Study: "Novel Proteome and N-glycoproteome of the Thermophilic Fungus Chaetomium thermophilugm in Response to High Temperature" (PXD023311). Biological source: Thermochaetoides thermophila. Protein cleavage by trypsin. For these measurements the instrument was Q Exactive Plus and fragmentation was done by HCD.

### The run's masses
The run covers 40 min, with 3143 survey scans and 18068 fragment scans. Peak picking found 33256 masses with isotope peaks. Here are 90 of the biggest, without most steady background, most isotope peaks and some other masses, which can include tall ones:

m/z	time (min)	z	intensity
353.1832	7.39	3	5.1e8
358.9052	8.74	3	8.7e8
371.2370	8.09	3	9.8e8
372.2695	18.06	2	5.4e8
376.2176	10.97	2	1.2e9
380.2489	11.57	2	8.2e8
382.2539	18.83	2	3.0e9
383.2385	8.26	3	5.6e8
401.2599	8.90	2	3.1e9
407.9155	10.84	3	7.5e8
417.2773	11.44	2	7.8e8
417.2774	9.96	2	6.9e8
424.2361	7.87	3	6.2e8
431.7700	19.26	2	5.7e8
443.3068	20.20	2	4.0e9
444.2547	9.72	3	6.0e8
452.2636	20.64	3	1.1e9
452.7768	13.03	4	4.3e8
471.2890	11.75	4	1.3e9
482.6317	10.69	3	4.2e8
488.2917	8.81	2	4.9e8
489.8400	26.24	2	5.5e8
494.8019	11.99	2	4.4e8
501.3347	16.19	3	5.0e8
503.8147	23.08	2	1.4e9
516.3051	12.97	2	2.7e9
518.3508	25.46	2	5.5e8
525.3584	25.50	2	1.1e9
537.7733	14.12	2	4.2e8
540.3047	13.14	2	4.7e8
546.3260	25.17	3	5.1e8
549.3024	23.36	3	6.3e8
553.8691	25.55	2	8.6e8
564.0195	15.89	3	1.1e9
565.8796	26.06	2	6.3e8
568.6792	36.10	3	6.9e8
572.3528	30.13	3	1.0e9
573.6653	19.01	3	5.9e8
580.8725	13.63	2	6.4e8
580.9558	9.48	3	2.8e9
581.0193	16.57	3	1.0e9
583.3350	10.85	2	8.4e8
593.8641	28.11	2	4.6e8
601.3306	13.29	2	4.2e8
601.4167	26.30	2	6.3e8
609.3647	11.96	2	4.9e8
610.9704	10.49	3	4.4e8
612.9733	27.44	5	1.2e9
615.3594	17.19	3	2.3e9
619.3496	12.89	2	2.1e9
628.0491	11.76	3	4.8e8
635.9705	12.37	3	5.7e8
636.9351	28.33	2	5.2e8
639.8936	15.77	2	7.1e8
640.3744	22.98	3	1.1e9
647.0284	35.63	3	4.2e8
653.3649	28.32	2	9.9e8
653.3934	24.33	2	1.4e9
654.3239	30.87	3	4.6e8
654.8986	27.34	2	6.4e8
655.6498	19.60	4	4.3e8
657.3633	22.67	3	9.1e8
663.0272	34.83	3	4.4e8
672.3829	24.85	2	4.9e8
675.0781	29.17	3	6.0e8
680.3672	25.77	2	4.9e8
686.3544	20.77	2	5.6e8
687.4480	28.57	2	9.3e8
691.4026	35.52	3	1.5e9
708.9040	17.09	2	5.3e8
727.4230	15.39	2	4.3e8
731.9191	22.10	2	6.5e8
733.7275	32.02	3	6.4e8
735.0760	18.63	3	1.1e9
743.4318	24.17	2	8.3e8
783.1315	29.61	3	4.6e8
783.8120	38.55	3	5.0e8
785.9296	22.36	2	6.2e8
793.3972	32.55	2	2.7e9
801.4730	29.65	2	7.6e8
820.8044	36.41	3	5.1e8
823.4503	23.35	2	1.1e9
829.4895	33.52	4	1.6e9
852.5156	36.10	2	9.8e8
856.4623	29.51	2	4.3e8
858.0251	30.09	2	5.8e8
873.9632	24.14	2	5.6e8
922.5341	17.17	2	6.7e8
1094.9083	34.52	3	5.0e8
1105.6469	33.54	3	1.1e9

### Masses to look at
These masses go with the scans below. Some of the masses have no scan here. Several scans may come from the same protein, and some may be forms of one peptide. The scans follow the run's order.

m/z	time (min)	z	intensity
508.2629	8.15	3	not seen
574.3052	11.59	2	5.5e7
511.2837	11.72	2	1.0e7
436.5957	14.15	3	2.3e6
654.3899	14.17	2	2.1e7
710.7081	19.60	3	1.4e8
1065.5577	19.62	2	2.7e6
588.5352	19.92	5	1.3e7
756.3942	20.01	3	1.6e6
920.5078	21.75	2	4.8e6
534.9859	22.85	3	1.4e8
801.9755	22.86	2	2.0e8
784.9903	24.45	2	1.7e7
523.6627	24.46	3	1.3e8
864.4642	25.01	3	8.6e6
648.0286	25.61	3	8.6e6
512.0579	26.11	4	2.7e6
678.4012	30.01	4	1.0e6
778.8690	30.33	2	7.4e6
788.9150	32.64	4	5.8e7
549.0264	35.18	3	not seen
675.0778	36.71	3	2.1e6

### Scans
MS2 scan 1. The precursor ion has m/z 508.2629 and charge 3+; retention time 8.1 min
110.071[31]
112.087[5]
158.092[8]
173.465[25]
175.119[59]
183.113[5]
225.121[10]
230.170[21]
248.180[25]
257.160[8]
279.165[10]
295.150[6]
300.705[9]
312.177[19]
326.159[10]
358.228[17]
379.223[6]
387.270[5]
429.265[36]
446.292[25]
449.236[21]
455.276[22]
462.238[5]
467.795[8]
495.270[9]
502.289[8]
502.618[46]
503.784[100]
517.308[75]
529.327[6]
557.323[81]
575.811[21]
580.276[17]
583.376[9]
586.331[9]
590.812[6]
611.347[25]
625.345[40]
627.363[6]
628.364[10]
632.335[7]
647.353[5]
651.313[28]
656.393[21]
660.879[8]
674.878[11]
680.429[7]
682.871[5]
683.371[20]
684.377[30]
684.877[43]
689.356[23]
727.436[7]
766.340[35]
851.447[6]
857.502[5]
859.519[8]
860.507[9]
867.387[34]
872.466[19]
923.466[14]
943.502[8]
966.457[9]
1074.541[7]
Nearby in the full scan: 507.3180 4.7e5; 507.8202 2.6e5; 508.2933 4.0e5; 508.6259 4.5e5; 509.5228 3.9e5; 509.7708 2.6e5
Assignment: (tmt)-QAQVTDAMHHR
ID confidence: 99%
Source protein: 5-methyltetrahydropteroyltriglutamate--homocysteine S-methyltransferase (CTHT_0023250, G0S4R4, Chaetomium thermophilum)
Ion assignments: imm. H (110.071), imm. R-17 (112.087), y1-17 (158.092), y1 (175.119), y3(2+) (225.121), cleaved tag (230.170), y2-17 (295.150), y2 (312.177), y5(2+) (326.159), b1 (358.228), b2 (429.265), y3 (449.236), a3 (529.327), b3 (557.323), y4 (580.276), y5 (651.313), b4 (656.393), y6 (766.340), y7 (867.387), b6 (872.466), b7 (943.502), y8 (966.457), b8 (1074.541)

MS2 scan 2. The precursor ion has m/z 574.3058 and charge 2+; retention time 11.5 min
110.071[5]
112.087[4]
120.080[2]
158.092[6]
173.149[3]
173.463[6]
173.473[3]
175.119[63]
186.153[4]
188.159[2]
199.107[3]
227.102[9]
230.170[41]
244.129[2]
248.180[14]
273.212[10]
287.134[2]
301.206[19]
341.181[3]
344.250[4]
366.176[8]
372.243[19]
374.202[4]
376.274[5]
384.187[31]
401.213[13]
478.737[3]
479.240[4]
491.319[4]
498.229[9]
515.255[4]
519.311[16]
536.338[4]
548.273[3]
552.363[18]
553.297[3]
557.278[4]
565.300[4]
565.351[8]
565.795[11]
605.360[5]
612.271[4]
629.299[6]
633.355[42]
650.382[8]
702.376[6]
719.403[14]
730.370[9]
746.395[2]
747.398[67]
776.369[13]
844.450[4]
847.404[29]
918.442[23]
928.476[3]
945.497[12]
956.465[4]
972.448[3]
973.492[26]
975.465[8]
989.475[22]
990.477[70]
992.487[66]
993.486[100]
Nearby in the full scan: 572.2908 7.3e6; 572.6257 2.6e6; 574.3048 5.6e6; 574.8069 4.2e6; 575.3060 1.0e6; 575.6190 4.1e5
Assignment: (tmt)-AAFNNPER
ID confidence: 99%
Source protein: UV excision repair protein RAD23 (CTHT_0025730, G0S673, Chaetomium thermophilum)
Ion assignments: imm. R-17 (112.087), imm. F (120.080), y1-17 (158.092), y1 (175.119), internal PE-28 (199.107), internal PE (227.102), cleaved tag (230.170), a1 (273.212), y2-17 (287.134), b1 (301.206), a2 (344.250), b2 (372.243), y3-17 (384.187), y3 (401.213), a3 (491.319), y4-17 (498.229), y4 (515.255), b3 (519.311), p-18(2+) (565.300), p-17(2+) (565.795), a4 (605.360), y5-17 (612.271), y5 (629.299), b4 (633.355), a5 (719.403), b5-17 (730.370), b5 (747.398), y6 (776.369), b6 (844.450), y7 (847.404), a7 (945.497), b7-17 (956.465), b7 (973.492)

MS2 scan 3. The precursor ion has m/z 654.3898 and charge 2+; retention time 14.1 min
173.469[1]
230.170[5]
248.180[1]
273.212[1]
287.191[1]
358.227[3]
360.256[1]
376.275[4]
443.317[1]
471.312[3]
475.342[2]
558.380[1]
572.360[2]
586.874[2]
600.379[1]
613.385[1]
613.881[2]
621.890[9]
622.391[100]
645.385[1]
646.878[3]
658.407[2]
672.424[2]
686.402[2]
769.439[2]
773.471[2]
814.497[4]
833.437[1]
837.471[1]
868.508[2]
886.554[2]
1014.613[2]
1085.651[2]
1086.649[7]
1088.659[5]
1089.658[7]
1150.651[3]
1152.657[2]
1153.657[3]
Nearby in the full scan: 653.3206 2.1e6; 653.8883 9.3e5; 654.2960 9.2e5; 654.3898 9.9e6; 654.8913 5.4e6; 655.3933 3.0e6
Assignment: (tmt)-GALTNM(ox)VK(tmt)
ID confidence: 99%
Source protein: 5-methyltetrahydropteroyltriglutamate--homocysteine S-methyltransferase (CTHT_0023250, G0S4R4, Chaetomium thermophilum)
Ion assignments: cleaved tag (230.170), b1 (287.191), b2 (358.227), y1 (376.275), a3 (443.317), b3 (471.312), y2 (475.342), y3-64 (558.380), b4 (572.360), p-64(2+) (622.391), p-18(2+) (645.385), a5 (658.407), y4-64 (672.424), b5 (686.402), b6-64 (769.439), y5-64 (773.471), b6 (833.437), y5 (837.471), b7-64 (868.508), y6-64 (886.554)

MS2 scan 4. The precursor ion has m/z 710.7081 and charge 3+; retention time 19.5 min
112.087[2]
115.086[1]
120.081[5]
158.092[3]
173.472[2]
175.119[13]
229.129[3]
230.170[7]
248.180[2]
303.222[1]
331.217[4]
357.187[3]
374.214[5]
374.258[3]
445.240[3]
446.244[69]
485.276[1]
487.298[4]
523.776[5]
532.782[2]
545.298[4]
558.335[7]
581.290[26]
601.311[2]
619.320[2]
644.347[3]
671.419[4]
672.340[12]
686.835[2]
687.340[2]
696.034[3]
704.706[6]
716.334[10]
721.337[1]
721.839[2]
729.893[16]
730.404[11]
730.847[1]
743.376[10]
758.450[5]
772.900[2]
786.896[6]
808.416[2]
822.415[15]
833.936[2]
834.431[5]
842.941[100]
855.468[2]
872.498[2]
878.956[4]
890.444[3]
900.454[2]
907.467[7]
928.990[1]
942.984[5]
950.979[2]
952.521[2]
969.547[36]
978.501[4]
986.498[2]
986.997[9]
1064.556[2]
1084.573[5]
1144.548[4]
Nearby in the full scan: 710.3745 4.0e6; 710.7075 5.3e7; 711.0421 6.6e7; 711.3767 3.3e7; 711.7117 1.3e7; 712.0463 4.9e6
Assignment: (tmt)-TDPEAFRDPNSLAIGAAR
ID confidence: 99%
Source protein: UV excision repair protein RAD23 (CTHT_0025730, G0S673, Chaetomium thermophilum)
Ion assignments: imm. R-17 (112.087), imm. F (120.081), y1-17 (158.092), y1 (175.119), y2-17 (229.129), cleaved tag (230.170), a1 (303.222), b1 (331.217), y4-17 (357.187), y4 (374.214), b2 (446.244), y10(2+) (485.276), y5 (487.298), b7(2+) (523.776), y6 (558.335), b8(2+) (581.290), internal PEAFR (601.311), a4 (644.347), y7 (671.419), b4 (672.340), b10(2+) (686.835), b10(2+) M+1 (687.340), p-18(3+) (704.706), internal PEAFRD (716.334), b11-17(2+) (721.839), y14(2+) (729.893), b5 (743.376), y8 (758.450), b12(2+) (786.896), b13(2+) (822.415), y16-18(2+) (833.936), y16-17(2+) (834.431), y16(2+) (842.941), y9-17 (855.468), y9 (872.498), b14(2+) (878.956), b6 (890.444), y17(2+) (900.454), b15(2+) (907.467), b16(2+) (942.984), y10-17 (952.521), y10 (969.547), b17(2+) (978.501), y11 (1084.573), b8-17 (1144.548)

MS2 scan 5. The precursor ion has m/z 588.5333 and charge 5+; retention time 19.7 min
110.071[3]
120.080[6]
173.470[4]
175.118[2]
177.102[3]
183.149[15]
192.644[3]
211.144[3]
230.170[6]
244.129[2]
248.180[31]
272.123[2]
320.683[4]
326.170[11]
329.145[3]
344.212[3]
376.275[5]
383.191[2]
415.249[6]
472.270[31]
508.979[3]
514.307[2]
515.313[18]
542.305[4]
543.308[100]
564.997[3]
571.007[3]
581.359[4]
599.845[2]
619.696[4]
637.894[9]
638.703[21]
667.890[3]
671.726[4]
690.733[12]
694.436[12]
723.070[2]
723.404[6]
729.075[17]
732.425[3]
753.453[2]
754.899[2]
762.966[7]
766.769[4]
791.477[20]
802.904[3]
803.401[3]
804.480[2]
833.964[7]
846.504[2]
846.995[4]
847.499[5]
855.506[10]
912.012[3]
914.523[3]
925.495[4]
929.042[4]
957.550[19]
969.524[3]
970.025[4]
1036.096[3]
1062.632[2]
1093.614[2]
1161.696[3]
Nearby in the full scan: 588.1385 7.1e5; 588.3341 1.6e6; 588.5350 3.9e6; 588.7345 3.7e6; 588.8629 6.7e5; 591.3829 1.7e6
Assignment: unidentified

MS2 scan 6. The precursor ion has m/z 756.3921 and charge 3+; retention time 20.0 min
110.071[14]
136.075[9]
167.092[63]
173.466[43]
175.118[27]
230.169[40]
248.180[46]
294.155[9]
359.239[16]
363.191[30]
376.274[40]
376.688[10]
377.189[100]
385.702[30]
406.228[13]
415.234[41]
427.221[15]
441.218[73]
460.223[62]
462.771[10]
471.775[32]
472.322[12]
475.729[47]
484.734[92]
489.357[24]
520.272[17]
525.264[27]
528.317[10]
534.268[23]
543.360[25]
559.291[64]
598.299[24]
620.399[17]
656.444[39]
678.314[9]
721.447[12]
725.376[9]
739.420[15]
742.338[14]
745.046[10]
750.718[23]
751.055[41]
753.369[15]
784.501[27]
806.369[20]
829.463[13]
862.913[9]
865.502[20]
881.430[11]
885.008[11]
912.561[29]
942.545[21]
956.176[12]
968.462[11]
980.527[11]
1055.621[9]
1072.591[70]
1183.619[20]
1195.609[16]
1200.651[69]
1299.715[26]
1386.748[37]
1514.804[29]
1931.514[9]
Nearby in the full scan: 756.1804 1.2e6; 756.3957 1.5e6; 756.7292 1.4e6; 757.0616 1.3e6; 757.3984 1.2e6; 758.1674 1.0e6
Assignment: (tmt)-DDVH(cam)QSVQC(cam)QQLALALR
ID confidence: 90%
Source protein: 5-methyltetrahydropteroyltriglutamate--homocysteine S-methyltransferase (CTHT_0023250, G0S4R4, Chaetomium thermophilum)
Ion assignments: imm. H (110.071), y1 (175.118), cleaved tag (230.169), internal VH(cam) (294.155), y3 (359.239), b4(2+) (377.189), b5(2+) (441.218), b2 (460.223), y4 (472.322), b6-18(2+) (475.729), b6(2+) (484.734), b7-18(2+) (525.264), b7(2+) (534.268), y5 (543.360), b3 (559.291), b8(2+) (598.299), y6 (656.444), b9(2+) (678.314), a4 (725.376), b10(2+) (742.338), p-17(3+) (750.718), p-17(3+) M+1 (751.055), b4 (753.369), y7 (784.501), b11(2+) (806.369), b12(2+) (862.913), b5 (881.430), y8 (912.561), b6 (968.462), y9 (1072.591), y10-17 (1183.619), y10 (1200.651), y11 (1299.715), y12 (1386.748), y13 (1514.804)

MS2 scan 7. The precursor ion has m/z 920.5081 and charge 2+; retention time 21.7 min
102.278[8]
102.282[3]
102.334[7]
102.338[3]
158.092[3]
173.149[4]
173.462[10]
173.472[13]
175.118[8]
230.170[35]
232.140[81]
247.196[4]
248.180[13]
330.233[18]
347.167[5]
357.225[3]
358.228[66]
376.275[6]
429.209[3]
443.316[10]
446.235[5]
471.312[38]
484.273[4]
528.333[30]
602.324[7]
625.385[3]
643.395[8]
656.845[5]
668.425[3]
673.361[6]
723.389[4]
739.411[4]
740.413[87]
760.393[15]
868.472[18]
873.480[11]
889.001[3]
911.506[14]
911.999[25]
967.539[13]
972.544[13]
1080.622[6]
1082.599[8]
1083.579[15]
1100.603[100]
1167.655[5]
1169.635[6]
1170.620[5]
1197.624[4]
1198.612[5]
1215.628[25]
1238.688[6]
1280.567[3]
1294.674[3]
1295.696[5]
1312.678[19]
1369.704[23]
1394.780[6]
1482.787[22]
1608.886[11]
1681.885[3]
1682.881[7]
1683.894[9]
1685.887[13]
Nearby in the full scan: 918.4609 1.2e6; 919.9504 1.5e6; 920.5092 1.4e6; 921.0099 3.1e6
Assignment: (tmt)-QLGPN(deam)QVLSAGVVDGR
ID confidence: 99%
Source protein: 5-methyltetrahydropteroyltriglutamate--homocysteine S-methyltransferase (CTHT_0023250, G0S4R4, Chaetomium thermophilum)
Ion assignments: y1-17 (158.092), y1 (175.118), cleaved tag (230.170), y2 (232.140), a1 (330.233), y3 (347.167), b1 (358.228), y4-17 (429.209), a2 (443.316), y4 (446.235), b2 (471.312), b3 (528.333), y6 (602.324), b4 (625.385), y13(2+) (656.845), y7 (673.361), b5-17 (723.389), b5 (740.413), y8 (760.393), b6 (868.472), y9 (873.480), p-18(2+) (911.506), p-17(2+) (911.999), b7 (967.539), y10 (972.544), b8 (1080.622), y11-18 (1082.599), y11-17 (1083.579), y11 (1100.603), b9 (1167.655), y12-18 (1197.624), y12-17 (1198.612), y12 (1215.628), b10 (1238.688), y13-18 (1294.674), y13 (1312.678), y14 (1369.704), b12 (1394.780), y15 (1482.787), b14 (1608.886)

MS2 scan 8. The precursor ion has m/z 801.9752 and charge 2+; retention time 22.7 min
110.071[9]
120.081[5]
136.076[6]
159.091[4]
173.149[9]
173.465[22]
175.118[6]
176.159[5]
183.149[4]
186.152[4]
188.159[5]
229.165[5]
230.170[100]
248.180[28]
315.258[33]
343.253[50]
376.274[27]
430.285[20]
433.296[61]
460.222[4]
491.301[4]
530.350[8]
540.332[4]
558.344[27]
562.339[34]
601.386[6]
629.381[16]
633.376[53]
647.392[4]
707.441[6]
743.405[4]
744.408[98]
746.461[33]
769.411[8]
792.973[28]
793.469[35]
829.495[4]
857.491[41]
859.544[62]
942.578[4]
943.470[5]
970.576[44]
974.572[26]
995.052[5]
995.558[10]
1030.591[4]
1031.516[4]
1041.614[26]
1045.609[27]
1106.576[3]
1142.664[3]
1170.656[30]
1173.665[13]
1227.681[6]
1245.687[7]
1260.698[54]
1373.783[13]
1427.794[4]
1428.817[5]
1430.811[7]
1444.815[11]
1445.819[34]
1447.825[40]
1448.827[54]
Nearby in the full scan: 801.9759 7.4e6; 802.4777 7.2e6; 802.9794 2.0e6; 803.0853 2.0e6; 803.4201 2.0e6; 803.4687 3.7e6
Assignment: (tmt)-ISQADLLAEGK(tmt)
ID confidence: 99%
Source protein: 5-methyltetrahydropteroyltriglutamate--homocysteine S-methyltransferase (CTHT_0023250, G0S4R4, Chaetomium thermophilum)
Ion assignments: cleaved tag (230.170), a1 (315.258), b1 (343.253), y1 (376.274), b2 (430.285), y2 (433.296), a3 (530.350), b3-18 (540.332), b3 (558.344), y3 (562.339), a4 (601.386), b4 (629.381), y4 (633.376), b5 (744.408), y5 (746.461), p-18(2+) (792.973), p-17(2+) (793.469), a6 (829.495), b6 (857.491), y6 (859.544), a7 (942.578), b7 (970.576), y7 (974.572), b8 (1041.614), y8 (1045.609), a9 (1142.664), b9 (1170.656), y9 (1173.665), b10 (1227.681), y10 (1260.698)

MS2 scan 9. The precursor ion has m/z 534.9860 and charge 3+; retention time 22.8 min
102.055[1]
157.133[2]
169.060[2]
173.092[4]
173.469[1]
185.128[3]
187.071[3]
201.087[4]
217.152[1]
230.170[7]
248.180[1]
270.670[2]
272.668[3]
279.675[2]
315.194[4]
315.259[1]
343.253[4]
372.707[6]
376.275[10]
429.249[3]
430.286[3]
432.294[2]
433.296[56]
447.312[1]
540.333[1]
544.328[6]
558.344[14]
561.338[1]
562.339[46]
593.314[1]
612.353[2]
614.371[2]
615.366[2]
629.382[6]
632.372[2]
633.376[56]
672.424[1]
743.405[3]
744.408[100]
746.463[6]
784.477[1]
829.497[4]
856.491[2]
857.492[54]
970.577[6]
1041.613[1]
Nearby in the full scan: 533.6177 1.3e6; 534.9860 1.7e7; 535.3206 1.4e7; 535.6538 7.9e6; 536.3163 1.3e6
Same neutral mass as scan 8, in a different charge state and at about the same time. Shared peaks include that scan's b6, b7, b8, y1, y2, y3, y4 and y5.
Assignment: (tmt)-ISQADLLAEGK(tmt)
ID confidence: 99%
Source protein: 5-methyltetrahydropteroyltriglutamate--homocysteine S-methyltransferase (CTHT_0023250, G0S4R4, Chaetomium thermophilum)
Ion assignments: imm. E (102.055), internal LA-28 (157.133), internal AE-28 (173.092), internal LA (185.128), internal AD (187.071), internal AE (201.087), y2(2+) (217.152), cleaved tag (230.170), y3-18(2+) (272.668), a1 (315.259), b1 (343.253), y1 (376.275), b2 (430.286), y2 (433.296), b3-18 (540.333), y3-18 (544.328), b3 (558.344), y3 (562.339), b4-17 (612.353), y4-18 (615.366), b4 (629.382), y4 (633.376), b5 (744.408), y5 (746.463), a6 (829.497), b6 (857.492), b7 (970.577), b8 (1041.613)

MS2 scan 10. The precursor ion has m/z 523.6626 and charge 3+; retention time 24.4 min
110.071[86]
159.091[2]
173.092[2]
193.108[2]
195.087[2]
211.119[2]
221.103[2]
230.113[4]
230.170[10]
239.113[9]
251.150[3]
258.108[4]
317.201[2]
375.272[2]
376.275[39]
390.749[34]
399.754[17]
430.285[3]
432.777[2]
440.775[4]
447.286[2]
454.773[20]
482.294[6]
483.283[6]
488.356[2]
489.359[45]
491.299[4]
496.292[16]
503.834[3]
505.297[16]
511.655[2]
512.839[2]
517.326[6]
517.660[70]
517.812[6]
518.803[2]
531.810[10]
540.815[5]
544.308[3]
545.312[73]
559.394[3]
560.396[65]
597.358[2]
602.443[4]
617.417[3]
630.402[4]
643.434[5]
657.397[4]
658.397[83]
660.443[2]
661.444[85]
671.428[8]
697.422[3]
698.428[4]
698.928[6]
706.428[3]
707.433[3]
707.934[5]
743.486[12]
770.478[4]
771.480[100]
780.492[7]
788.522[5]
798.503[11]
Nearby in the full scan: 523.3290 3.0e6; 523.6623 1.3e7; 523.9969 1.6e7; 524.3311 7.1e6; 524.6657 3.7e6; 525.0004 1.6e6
Assignment: (tmt)-SLDLLHTAIK(tmt)
ID confidence: 99%
Source protein: 5-methyltetrahydropteroyltriglutamate--homocysteine S-methyltransferase (CTHT_0023250, G0S4R4, Chaetomium thermophilum)
Ion assignments: imm. H (110.071), internal TA (173.092), internal HT-28 (211.119), internal HT-18 (221.103), cleaved tag (230.170), internal HT (239.113), internal LH (251.150), b1 (317.201), y1 (376.275), y5-18(2+) (390.749), y5(2+) (399.754), b2 (430.285), b6(2+) (454.773), y2 (489.359), b7-18(2+) (496.292), y7-18(2+) (503.834), b7(2+) (505.297), y7(2+) (512.839), p-18(3+) (517.660), b8-18(2+) (531.810), b8(2+) (540.815), b3 (545.312), y3 (560.396), b9(2+) (597.358), a4 (630.402), y4-18 (643.434), b4 (658.397), y4 (661.444), a5 (743.486), b5 (771.480), y5-18 (780.492), y5 (798.503)

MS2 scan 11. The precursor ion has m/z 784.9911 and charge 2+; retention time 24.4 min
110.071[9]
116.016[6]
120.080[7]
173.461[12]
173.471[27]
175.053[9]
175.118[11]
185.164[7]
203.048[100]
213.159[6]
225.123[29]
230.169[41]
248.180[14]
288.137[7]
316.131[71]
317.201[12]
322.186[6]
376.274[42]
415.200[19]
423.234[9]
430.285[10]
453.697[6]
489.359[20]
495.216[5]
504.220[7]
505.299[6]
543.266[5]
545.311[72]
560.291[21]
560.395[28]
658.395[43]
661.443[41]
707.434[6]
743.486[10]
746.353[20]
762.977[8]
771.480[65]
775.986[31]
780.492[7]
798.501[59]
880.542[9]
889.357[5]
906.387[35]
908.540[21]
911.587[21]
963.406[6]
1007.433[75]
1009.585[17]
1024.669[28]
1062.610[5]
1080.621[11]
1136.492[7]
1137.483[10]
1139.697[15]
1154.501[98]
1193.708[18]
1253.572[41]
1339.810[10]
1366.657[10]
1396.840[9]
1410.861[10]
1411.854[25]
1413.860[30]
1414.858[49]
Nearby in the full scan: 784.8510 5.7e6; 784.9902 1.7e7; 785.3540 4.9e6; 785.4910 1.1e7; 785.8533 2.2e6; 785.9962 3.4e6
The same neutral mass as scan 10, at another charge and at about the same time. The peaks in common include that scan's b4, b5, b7(2+), y1, y2, y3, y4 and y5.
Assignment: (tmt)-SLDLLHTAIK(tmt)
ID confidence: 99%
Source protein: 5-methyltetrahydropteroyltriglutamate--homocysteine S-methyltransferase (CTHT_0023250, G0S4R4, Chaetomium thermophilum)
Ion assignments: imm. H (110.071), cleaved tag (230.169), b1 (317.201), y1 (376.274), internal LHTA (423.234), b2 (430.285), y2 (489.359), b7(2+) (505.299), b3 (545.311), y3 (560.395), b4 (658.395), y4 (661.443), a5 (743.486), b5 (771.480), p-18(2+) (775.986), y5-18 (780.492), y5 (798.501), a6 (880.542), b6 (908.540), y6 (911.587), b7 (1009.585), y7 (1024.669), b8-18 (1062.610), b8 (1080.621), y8 (1139.697), b9 (1193.708)

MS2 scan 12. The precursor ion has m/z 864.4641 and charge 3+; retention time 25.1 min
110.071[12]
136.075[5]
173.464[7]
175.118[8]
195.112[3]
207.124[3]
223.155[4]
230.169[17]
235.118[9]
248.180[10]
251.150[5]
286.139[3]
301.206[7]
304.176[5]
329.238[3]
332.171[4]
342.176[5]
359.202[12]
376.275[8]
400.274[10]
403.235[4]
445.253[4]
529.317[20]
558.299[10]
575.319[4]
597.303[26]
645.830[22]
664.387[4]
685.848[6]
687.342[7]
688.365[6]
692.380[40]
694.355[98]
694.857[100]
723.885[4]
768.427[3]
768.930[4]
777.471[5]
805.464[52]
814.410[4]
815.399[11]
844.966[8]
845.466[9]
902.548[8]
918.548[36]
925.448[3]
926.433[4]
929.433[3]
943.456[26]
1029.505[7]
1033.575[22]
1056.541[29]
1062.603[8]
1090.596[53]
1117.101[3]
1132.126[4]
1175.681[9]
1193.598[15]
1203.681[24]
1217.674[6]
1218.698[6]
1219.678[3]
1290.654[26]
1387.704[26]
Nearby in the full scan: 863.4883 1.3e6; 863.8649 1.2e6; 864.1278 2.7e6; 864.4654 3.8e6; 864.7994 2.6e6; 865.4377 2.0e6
Assignment: (tmt)-AVEYLLN(deam)GIPPHLQQEAQPSR with an M+1 precursor
ID confidence: 90%
Source protein: UV excision repair protein RAD23 (CTHT_0025730, G0S673, Chaetomium thermophilum)
Ion assignments: imm. H (110.071), imm. Y (136.075), y1 (175.118), internal PP (195.112), internal PH-28 (207.124), internal HL-28 (223.155), cleaved tag (230.169), internal PH (235.118), internal HL (251.150), internal LN(deam)G (286.139), b1 (301.206), internal PPH (332.171), y3-17 (342.176), y3 (359.202), b2 (400.274), internal IPPH (445.253), b3 (529.317), y5 (558.299), y10(2+) (597.303), y11(2+) (645.830), a4 (664.387), y12-17(2+) (685.848), y6 (687.342), b4 (692.380), y12(2+) (694.355), y12(2+) M+1 (694.857), a5 (777.471), b5 (805.464), y7 (815.399), b6 (918.548), y8-18 (925.448), y8-17 (926.433), y8 (943.456), b7 (1033.575), y9 (1056.541), a8 (1062.603), b8 (1090.596), a9 (1175.681), y10 (1193.598), b9 (1203.681), y11 (1290.654), y12 (1387.704)

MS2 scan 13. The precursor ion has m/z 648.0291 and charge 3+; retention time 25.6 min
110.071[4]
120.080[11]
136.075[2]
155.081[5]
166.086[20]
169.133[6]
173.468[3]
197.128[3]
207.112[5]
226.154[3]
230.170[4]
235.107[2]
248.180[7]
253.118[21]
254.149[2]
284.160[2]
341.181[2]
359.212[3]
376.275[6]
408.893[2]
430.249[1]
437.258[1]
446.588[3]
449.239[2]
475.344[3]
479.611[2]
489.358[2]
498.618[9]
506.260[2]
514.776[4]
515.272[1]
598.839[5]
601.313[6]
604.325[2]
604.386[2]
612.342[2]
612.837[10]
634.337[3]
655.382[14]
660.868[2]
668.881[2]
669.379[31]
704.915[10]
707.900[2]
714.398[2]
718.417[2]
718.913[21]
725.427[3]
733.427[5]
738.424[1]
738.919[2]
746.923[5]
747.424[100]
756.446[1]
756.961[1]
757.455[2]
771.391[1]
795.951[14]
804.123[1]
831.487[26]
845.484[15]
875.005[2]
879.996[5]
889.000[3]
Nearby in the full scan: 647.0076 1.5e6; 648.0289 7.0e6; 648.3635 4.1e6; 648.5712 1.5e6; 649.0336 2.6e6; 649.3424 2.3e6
Assignment: (tmt)-EAGFHTRPVLVGPVSF
ID confidence: 99%
Source protein: 5-methyltetrahydropteroyltriglutamate--homocysteine S-methyltransferase (CTHT_0023250, G0S4R4, Chaetomium thermophilum)
Ion assignments: imm. H (110.071), imm. F (120.080), internal GP (155.081), y1 (166.086), internal PV-28 (169.133), internal PV (197.128), cleaved tag (230.170), y2-18 (235.107), y2 (253.118), internal VGP (254.149), internal PVS (284.160), internal GPVS (341.181), b1 (359.212), b2 (430.249), y4 (449.239), y5 (506.260), b7(2+) (514.776), b9-17(2+) (604.325), b9(2+) (612.837), b4 (634.337), b10-17(2+) (660.868), b10(2+) (669.379), y7 (718.417), b11(2+) (718.913), b12-18(2+) (738.424), b12-18(2+) M+1 (738.919), b12(2+) (747.424), b5 (771.391), b13(2+) (795.951), b14(2+) (845.484), b15-18(2+) (879.996), b15(2+) (889.000)

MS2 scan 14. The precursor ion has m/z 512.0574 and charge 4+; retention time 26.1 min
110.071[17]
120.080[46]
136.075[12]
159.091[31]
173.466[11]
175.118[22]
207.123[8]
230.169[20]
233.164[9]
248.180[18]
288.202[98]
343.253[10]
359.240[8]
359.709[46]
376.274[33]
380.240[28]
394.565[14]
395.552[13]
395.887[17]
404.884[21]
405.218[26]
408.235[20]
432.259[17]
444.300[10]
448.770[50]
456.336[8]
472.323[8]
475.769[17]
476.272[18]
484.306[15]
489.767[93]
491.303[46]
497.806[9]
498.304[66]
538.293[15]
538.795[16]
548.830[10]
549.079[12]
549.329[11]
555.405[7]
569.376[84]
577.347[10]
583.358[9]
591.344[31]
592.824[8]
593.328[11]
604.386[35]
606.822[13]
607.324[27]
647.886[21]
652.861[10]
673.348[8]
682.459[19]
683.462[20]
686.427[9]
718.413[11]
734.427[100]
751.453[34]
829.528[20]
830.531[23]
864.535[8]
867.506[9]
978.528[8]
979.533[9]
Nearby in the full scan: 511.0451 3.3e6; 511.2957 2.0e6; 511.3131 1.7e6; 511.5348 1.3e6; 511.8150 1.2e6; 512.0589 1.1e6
Assignment: (tmt)-K(tmt)GDHVWLFLDK(tmt)
ID confidence: 98%
Source protein: FAM50A/XAP5 C-terminal domain-containing protein (CTHT_0031710, G0S4U5, Chaetomium thermophilum)
Ion assignments: imm. H (110.071), imm. F (120.080), imm. W (159.091), cleaved tag (230.169), y1 (376.274), b3(2+) (380.240), b6(3+) (394.565), b7(3+) (432.259), b4(2+) (448.770), y2 (491.303), b5(2+) (498.304), b6(2+) (591.344), y3 (604.386), b7(2+) (647.886), y4-17 (734.427), y4 (751.453), y5 (864.535)

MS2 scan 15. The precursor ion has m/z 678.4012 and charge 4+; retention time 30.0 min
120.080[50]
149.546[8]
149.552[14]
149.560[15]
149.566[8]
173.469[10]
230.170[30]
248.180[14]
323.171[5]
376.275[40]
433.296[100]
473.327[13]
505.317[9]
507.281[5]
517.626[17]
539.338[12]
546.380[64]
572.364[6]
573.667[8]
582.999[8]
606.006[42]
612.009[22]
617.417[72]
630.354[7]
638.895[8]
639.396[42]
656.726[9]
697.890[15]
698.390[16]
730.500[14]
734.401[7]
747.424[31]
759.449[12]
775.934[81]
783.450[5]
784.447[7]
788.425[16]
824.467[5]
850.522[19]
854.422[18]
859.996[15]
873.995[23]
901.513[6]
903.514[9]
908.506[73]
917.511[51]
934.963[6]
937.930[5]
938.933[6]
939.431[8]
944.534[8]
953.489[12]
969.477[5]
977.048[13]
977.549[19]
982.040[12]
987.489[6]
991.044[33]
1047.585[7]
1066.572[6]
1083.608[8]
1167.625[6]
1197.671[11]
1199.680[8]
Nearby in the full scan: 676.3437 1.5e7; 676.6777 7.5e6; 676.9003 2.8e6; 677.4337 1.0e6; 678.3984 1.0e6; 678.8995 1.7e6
Assignment: (tmt)-EAGFH(cam)TRPVLVGPVSFLALGK(tmt)
ID confidence: 50%
Could also be: (tmt)-E(cam)AGFHTRPVLVGPVSFLALGK(tmt) (10%)
These differ only in where the modification sits.
Source protein: 5-methyltetrahydropteroyltriglutamate--homocysteine S-methyltransferase (CTHT_0023250, G0S4R4, Chaetomium thermophilum), if the peptide is right
Ion assignments (best match): imm. F (120.080), cleaved tag (230.170), y1 (376.275), y2 (433.296), b12(3+) (517.626), y3 (546.380), b14(3+) (582.999), b15(3+) (612.009), y4 (617.417), b10(2+) (697.890), b10(2+) M+1 (698.390), y5 (730.500), b11(2+) (747.424), b12(2+) (775.934), b13(2+) (824.467), b14(2+) (873.995), b15-18(2+) (908.506), b15(2+) (917.511), b16-18(2+) (982.040), b16(2+) (991.044), b17(2+) (1047.585)

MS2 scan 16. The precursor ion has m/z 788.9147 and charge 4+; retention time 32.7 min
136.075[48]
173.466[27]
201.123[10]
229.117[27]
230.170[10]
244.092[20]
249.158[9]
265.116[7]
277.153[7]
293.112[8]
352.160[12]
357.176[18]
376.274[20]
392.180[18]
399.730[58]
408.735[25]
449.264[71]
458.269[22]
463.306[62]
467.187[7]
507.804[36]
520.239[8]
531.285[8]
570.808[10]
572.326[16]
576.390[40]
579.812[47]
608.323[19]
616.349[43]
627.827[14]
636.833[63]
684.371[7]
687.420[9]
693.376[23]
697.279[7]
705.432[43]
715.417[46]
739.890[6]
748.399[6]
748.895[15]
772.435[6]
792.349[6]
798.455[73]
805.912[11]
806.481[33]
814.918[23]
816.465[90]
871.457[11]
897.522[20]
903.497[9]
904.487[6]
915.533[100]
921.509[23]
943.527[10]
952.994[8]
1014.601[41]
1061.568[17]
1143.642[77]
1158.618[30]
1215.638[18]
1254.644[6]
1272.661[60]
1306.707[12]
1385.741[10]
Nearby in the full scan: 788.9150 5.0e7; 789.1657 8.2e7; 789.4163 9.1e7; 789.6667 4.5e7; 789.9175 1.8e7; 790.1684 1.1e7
Assignment: no peptide assigned

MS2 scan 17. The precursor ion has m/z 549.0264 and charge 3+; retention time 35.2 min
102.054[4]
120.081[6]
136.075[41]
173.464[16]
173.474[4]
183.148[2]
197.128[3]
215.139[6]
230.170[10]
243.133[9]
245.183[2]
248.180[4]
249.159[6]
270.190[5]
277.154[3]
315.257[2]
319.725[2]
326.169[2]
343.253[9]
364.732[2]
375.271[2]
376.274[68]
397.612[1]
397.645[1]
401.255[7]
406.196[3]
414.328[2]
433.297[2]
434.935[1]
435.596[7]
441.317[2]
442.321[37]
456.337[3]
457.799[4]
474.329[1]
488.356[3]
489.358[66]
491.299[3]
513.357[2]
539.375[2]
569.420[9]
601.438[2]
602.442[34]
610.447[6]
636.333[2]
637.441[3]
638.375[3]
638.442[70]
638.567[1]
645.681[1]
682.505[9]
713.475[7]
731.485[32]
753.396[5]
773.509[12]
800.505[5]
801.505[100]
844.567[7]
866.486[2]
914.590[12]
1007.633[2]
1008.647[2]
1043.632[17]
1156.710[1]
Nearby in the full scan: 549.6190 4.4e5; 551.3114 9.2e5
Assignment: (tmt)-LVPVYIELLK(tmt)
ID confidence: 99%
Source protein: 5-methyltetrahydropteroyltriglutamate--homocysteine S-methyltransferase (CTHT_0023250, G0S4R4, Chaetomium thermophilum)
Ion assignments: imm. E (102.054), imm. Y (136.075), internal VP (197.128), internal IE-28 (215.139), cleaved tag (230.170), internal IE (243.133), y2(2+) (245.183), internal YI-28 (249.159), internal YI (277.154), a1 (315.257), b1 (343.253), y1 (376.274), internal YIE (406.196), a2 (414.328), b2 (442.321), y2 (489.358), b3 (539.375), y3 (602.442), a4 (610.447), b4 (638.442), y4-18 (713.475), y4 (731.485), a5 (773.509), b5 (801.505), y5 (844.567), b6 (914.590), y6 (1007.633), b7 (1043.632), b8 (1156.710)

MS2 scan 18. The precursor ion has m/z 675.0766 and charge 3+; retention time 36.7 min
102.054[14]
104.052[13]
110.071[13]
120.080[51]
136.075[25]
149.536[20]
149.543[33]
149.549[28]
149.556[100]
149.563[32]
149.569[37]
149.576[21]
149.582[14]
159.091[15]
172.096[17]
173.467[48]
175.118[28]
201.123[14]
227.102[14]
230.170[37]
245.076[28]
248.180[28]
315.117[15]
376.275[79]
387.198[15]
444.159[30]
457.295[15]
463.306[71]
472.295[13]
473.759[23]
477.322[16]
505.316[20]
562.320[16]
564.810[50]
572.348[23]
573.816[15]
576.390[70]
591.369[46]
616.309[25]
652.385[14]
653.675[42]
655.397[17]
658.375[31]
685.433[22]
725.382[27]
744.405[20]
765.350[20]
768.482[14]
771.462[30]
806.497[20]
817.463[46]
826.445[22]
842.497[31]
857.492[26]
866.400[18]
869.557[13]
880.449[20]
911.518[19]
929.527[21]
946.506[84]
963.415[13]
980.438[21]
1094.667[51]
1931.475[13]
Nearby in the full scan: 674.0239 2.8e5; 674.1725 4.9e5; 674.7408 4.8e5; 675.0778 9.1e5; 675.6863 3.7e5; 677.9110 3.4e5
Assignment: no peptide assigned

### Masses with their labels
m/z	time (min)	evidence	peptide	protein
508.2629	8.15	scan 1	(tmt)-QAQVTDAMHHR	5-methyltetrahydropteroyltriglutamate--homocysteine S-methyltransferase (G0S4R4)
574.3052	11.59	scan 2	(tmt)-AAFNNPER	UV excision repair protein RAD23 (G0S673)
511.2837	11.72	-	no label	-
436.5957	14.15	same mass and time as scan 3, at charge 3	(tmt)-GALTNM(ox)VK(tmt)	5-methyltetrahydropteroyltriglutamate--homocysteine S-methyltransferase (G0S4R4)
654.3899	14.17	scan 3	(tmt)-GALTNM(ox)VK(tmt)	5-methyltetrahydropteroyltriglutamate--homocysteine S-methyltransferase (G0S4R4)
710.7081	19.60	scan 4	(tmt)-TDPEAFRDPNSLAIGAAR	UV excision repair protein RAD23 (G0S673)
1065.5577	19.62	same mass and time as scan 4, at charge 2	(tmt)-TDPEAFRDPNSLAIGAAR	UV excision repair protein RAD23 (G0S673)
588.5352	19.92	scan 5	no label	-
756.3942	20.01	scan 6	(tmt)-DDVH(cam)QSVQC(cam)QQLALALR	5-methyltetrahydropteroyltriglutamate--homocysteine S-methyltransferase (G0S4R4)
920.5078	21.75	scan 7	(tmt)-QLGPN(deam)QVLSAGVVDGR	5-methyltetrahydropteroyltriglutamate--homocysteine S-methyltransferase (G0S4R4)
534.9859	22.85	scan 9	(tmt)-ISQADLLAEGK(tmt)	5-methyltetrahydropteroyltriglutamate--homocysteine S-methyltransferase (G0S4R4)
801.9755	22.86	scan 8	(tmt)-ISQADLLAEGK(tmt)	5-methyltetrahydropteroyltriglutamate--homocysteine S-methyltransferase (G0S4R4)
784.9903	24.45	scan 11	(tmt)-SLDLLHTAIK(tmt)	5-methyltetrahydropteroyltriglutamate--homocysteine S-methyltransferase (G0S4R4)
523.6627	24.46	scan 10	(tmt)-SLDLLHTAIK(tmt)	5-methyltetrahydropteroyltriglutamate--homocysteine S-methyltransferase (G0S4R4)
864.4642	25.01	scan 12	(tmt)-AVEYLLN(deam)GIPPHLQQEAQPSR with an M+1 precursor	UV excision repair protein RAD23 (G0S673)
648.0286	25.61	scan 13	(tmt)-EAGFHTRPVLVGPVSF	5-methyltetrahydropteroyltriglutamate--homocysteine S-methyltransferase (G0S4R4)
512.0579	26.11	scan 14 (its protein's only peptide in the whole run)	(tmt)-K(tmt)GDHVWLFLDK(tmt)	FAM50A/XAP5 C-terminal domain-containing protein (G0S4U5) (rests on one peptide)
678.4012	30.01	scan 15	(tmt)-EAGFH(cam)TRPVLVGPVSFLALGK(tmt) (uncertain)	5-methyltetrahydropteroyltriglutamate--homocysteine S-methyltransferase (G0S4R4), if the peptide is right
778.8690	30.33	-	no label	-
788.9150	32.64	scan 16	no label	-
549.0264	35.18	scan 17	(tmt)-LVPVYIELLK(tmt)	5-methyltetrahydropteroyltriglutamate--homocysteine S-methyltransferase (G0S4R4)
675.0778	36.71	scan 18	no label	-

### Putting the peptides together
- Scans 1, 3, 6, 7, 8, 9, 10, 11, 13 and 17: 8 peptides of 5-methyltetrahydropteroyltriglutamate--homocysteine S-methyltransferase (CTHT_0023250, G0S4R4, Chaetomium thermophilum). These scans cover residues 30-40, 151-166, 187-196, 284-299, 309-318, 406-416, 576-592 and 749-756 of its 769 residues. Scan 15 may belong here too.
- Scans 2, 4 and 12: 3 peptides of UV excision repair protein RAD23 (CTHT_0025730, G0S673, Chaetomium thermophilum). These scans cover residues 131-148 and 171-199 of its 376 residues.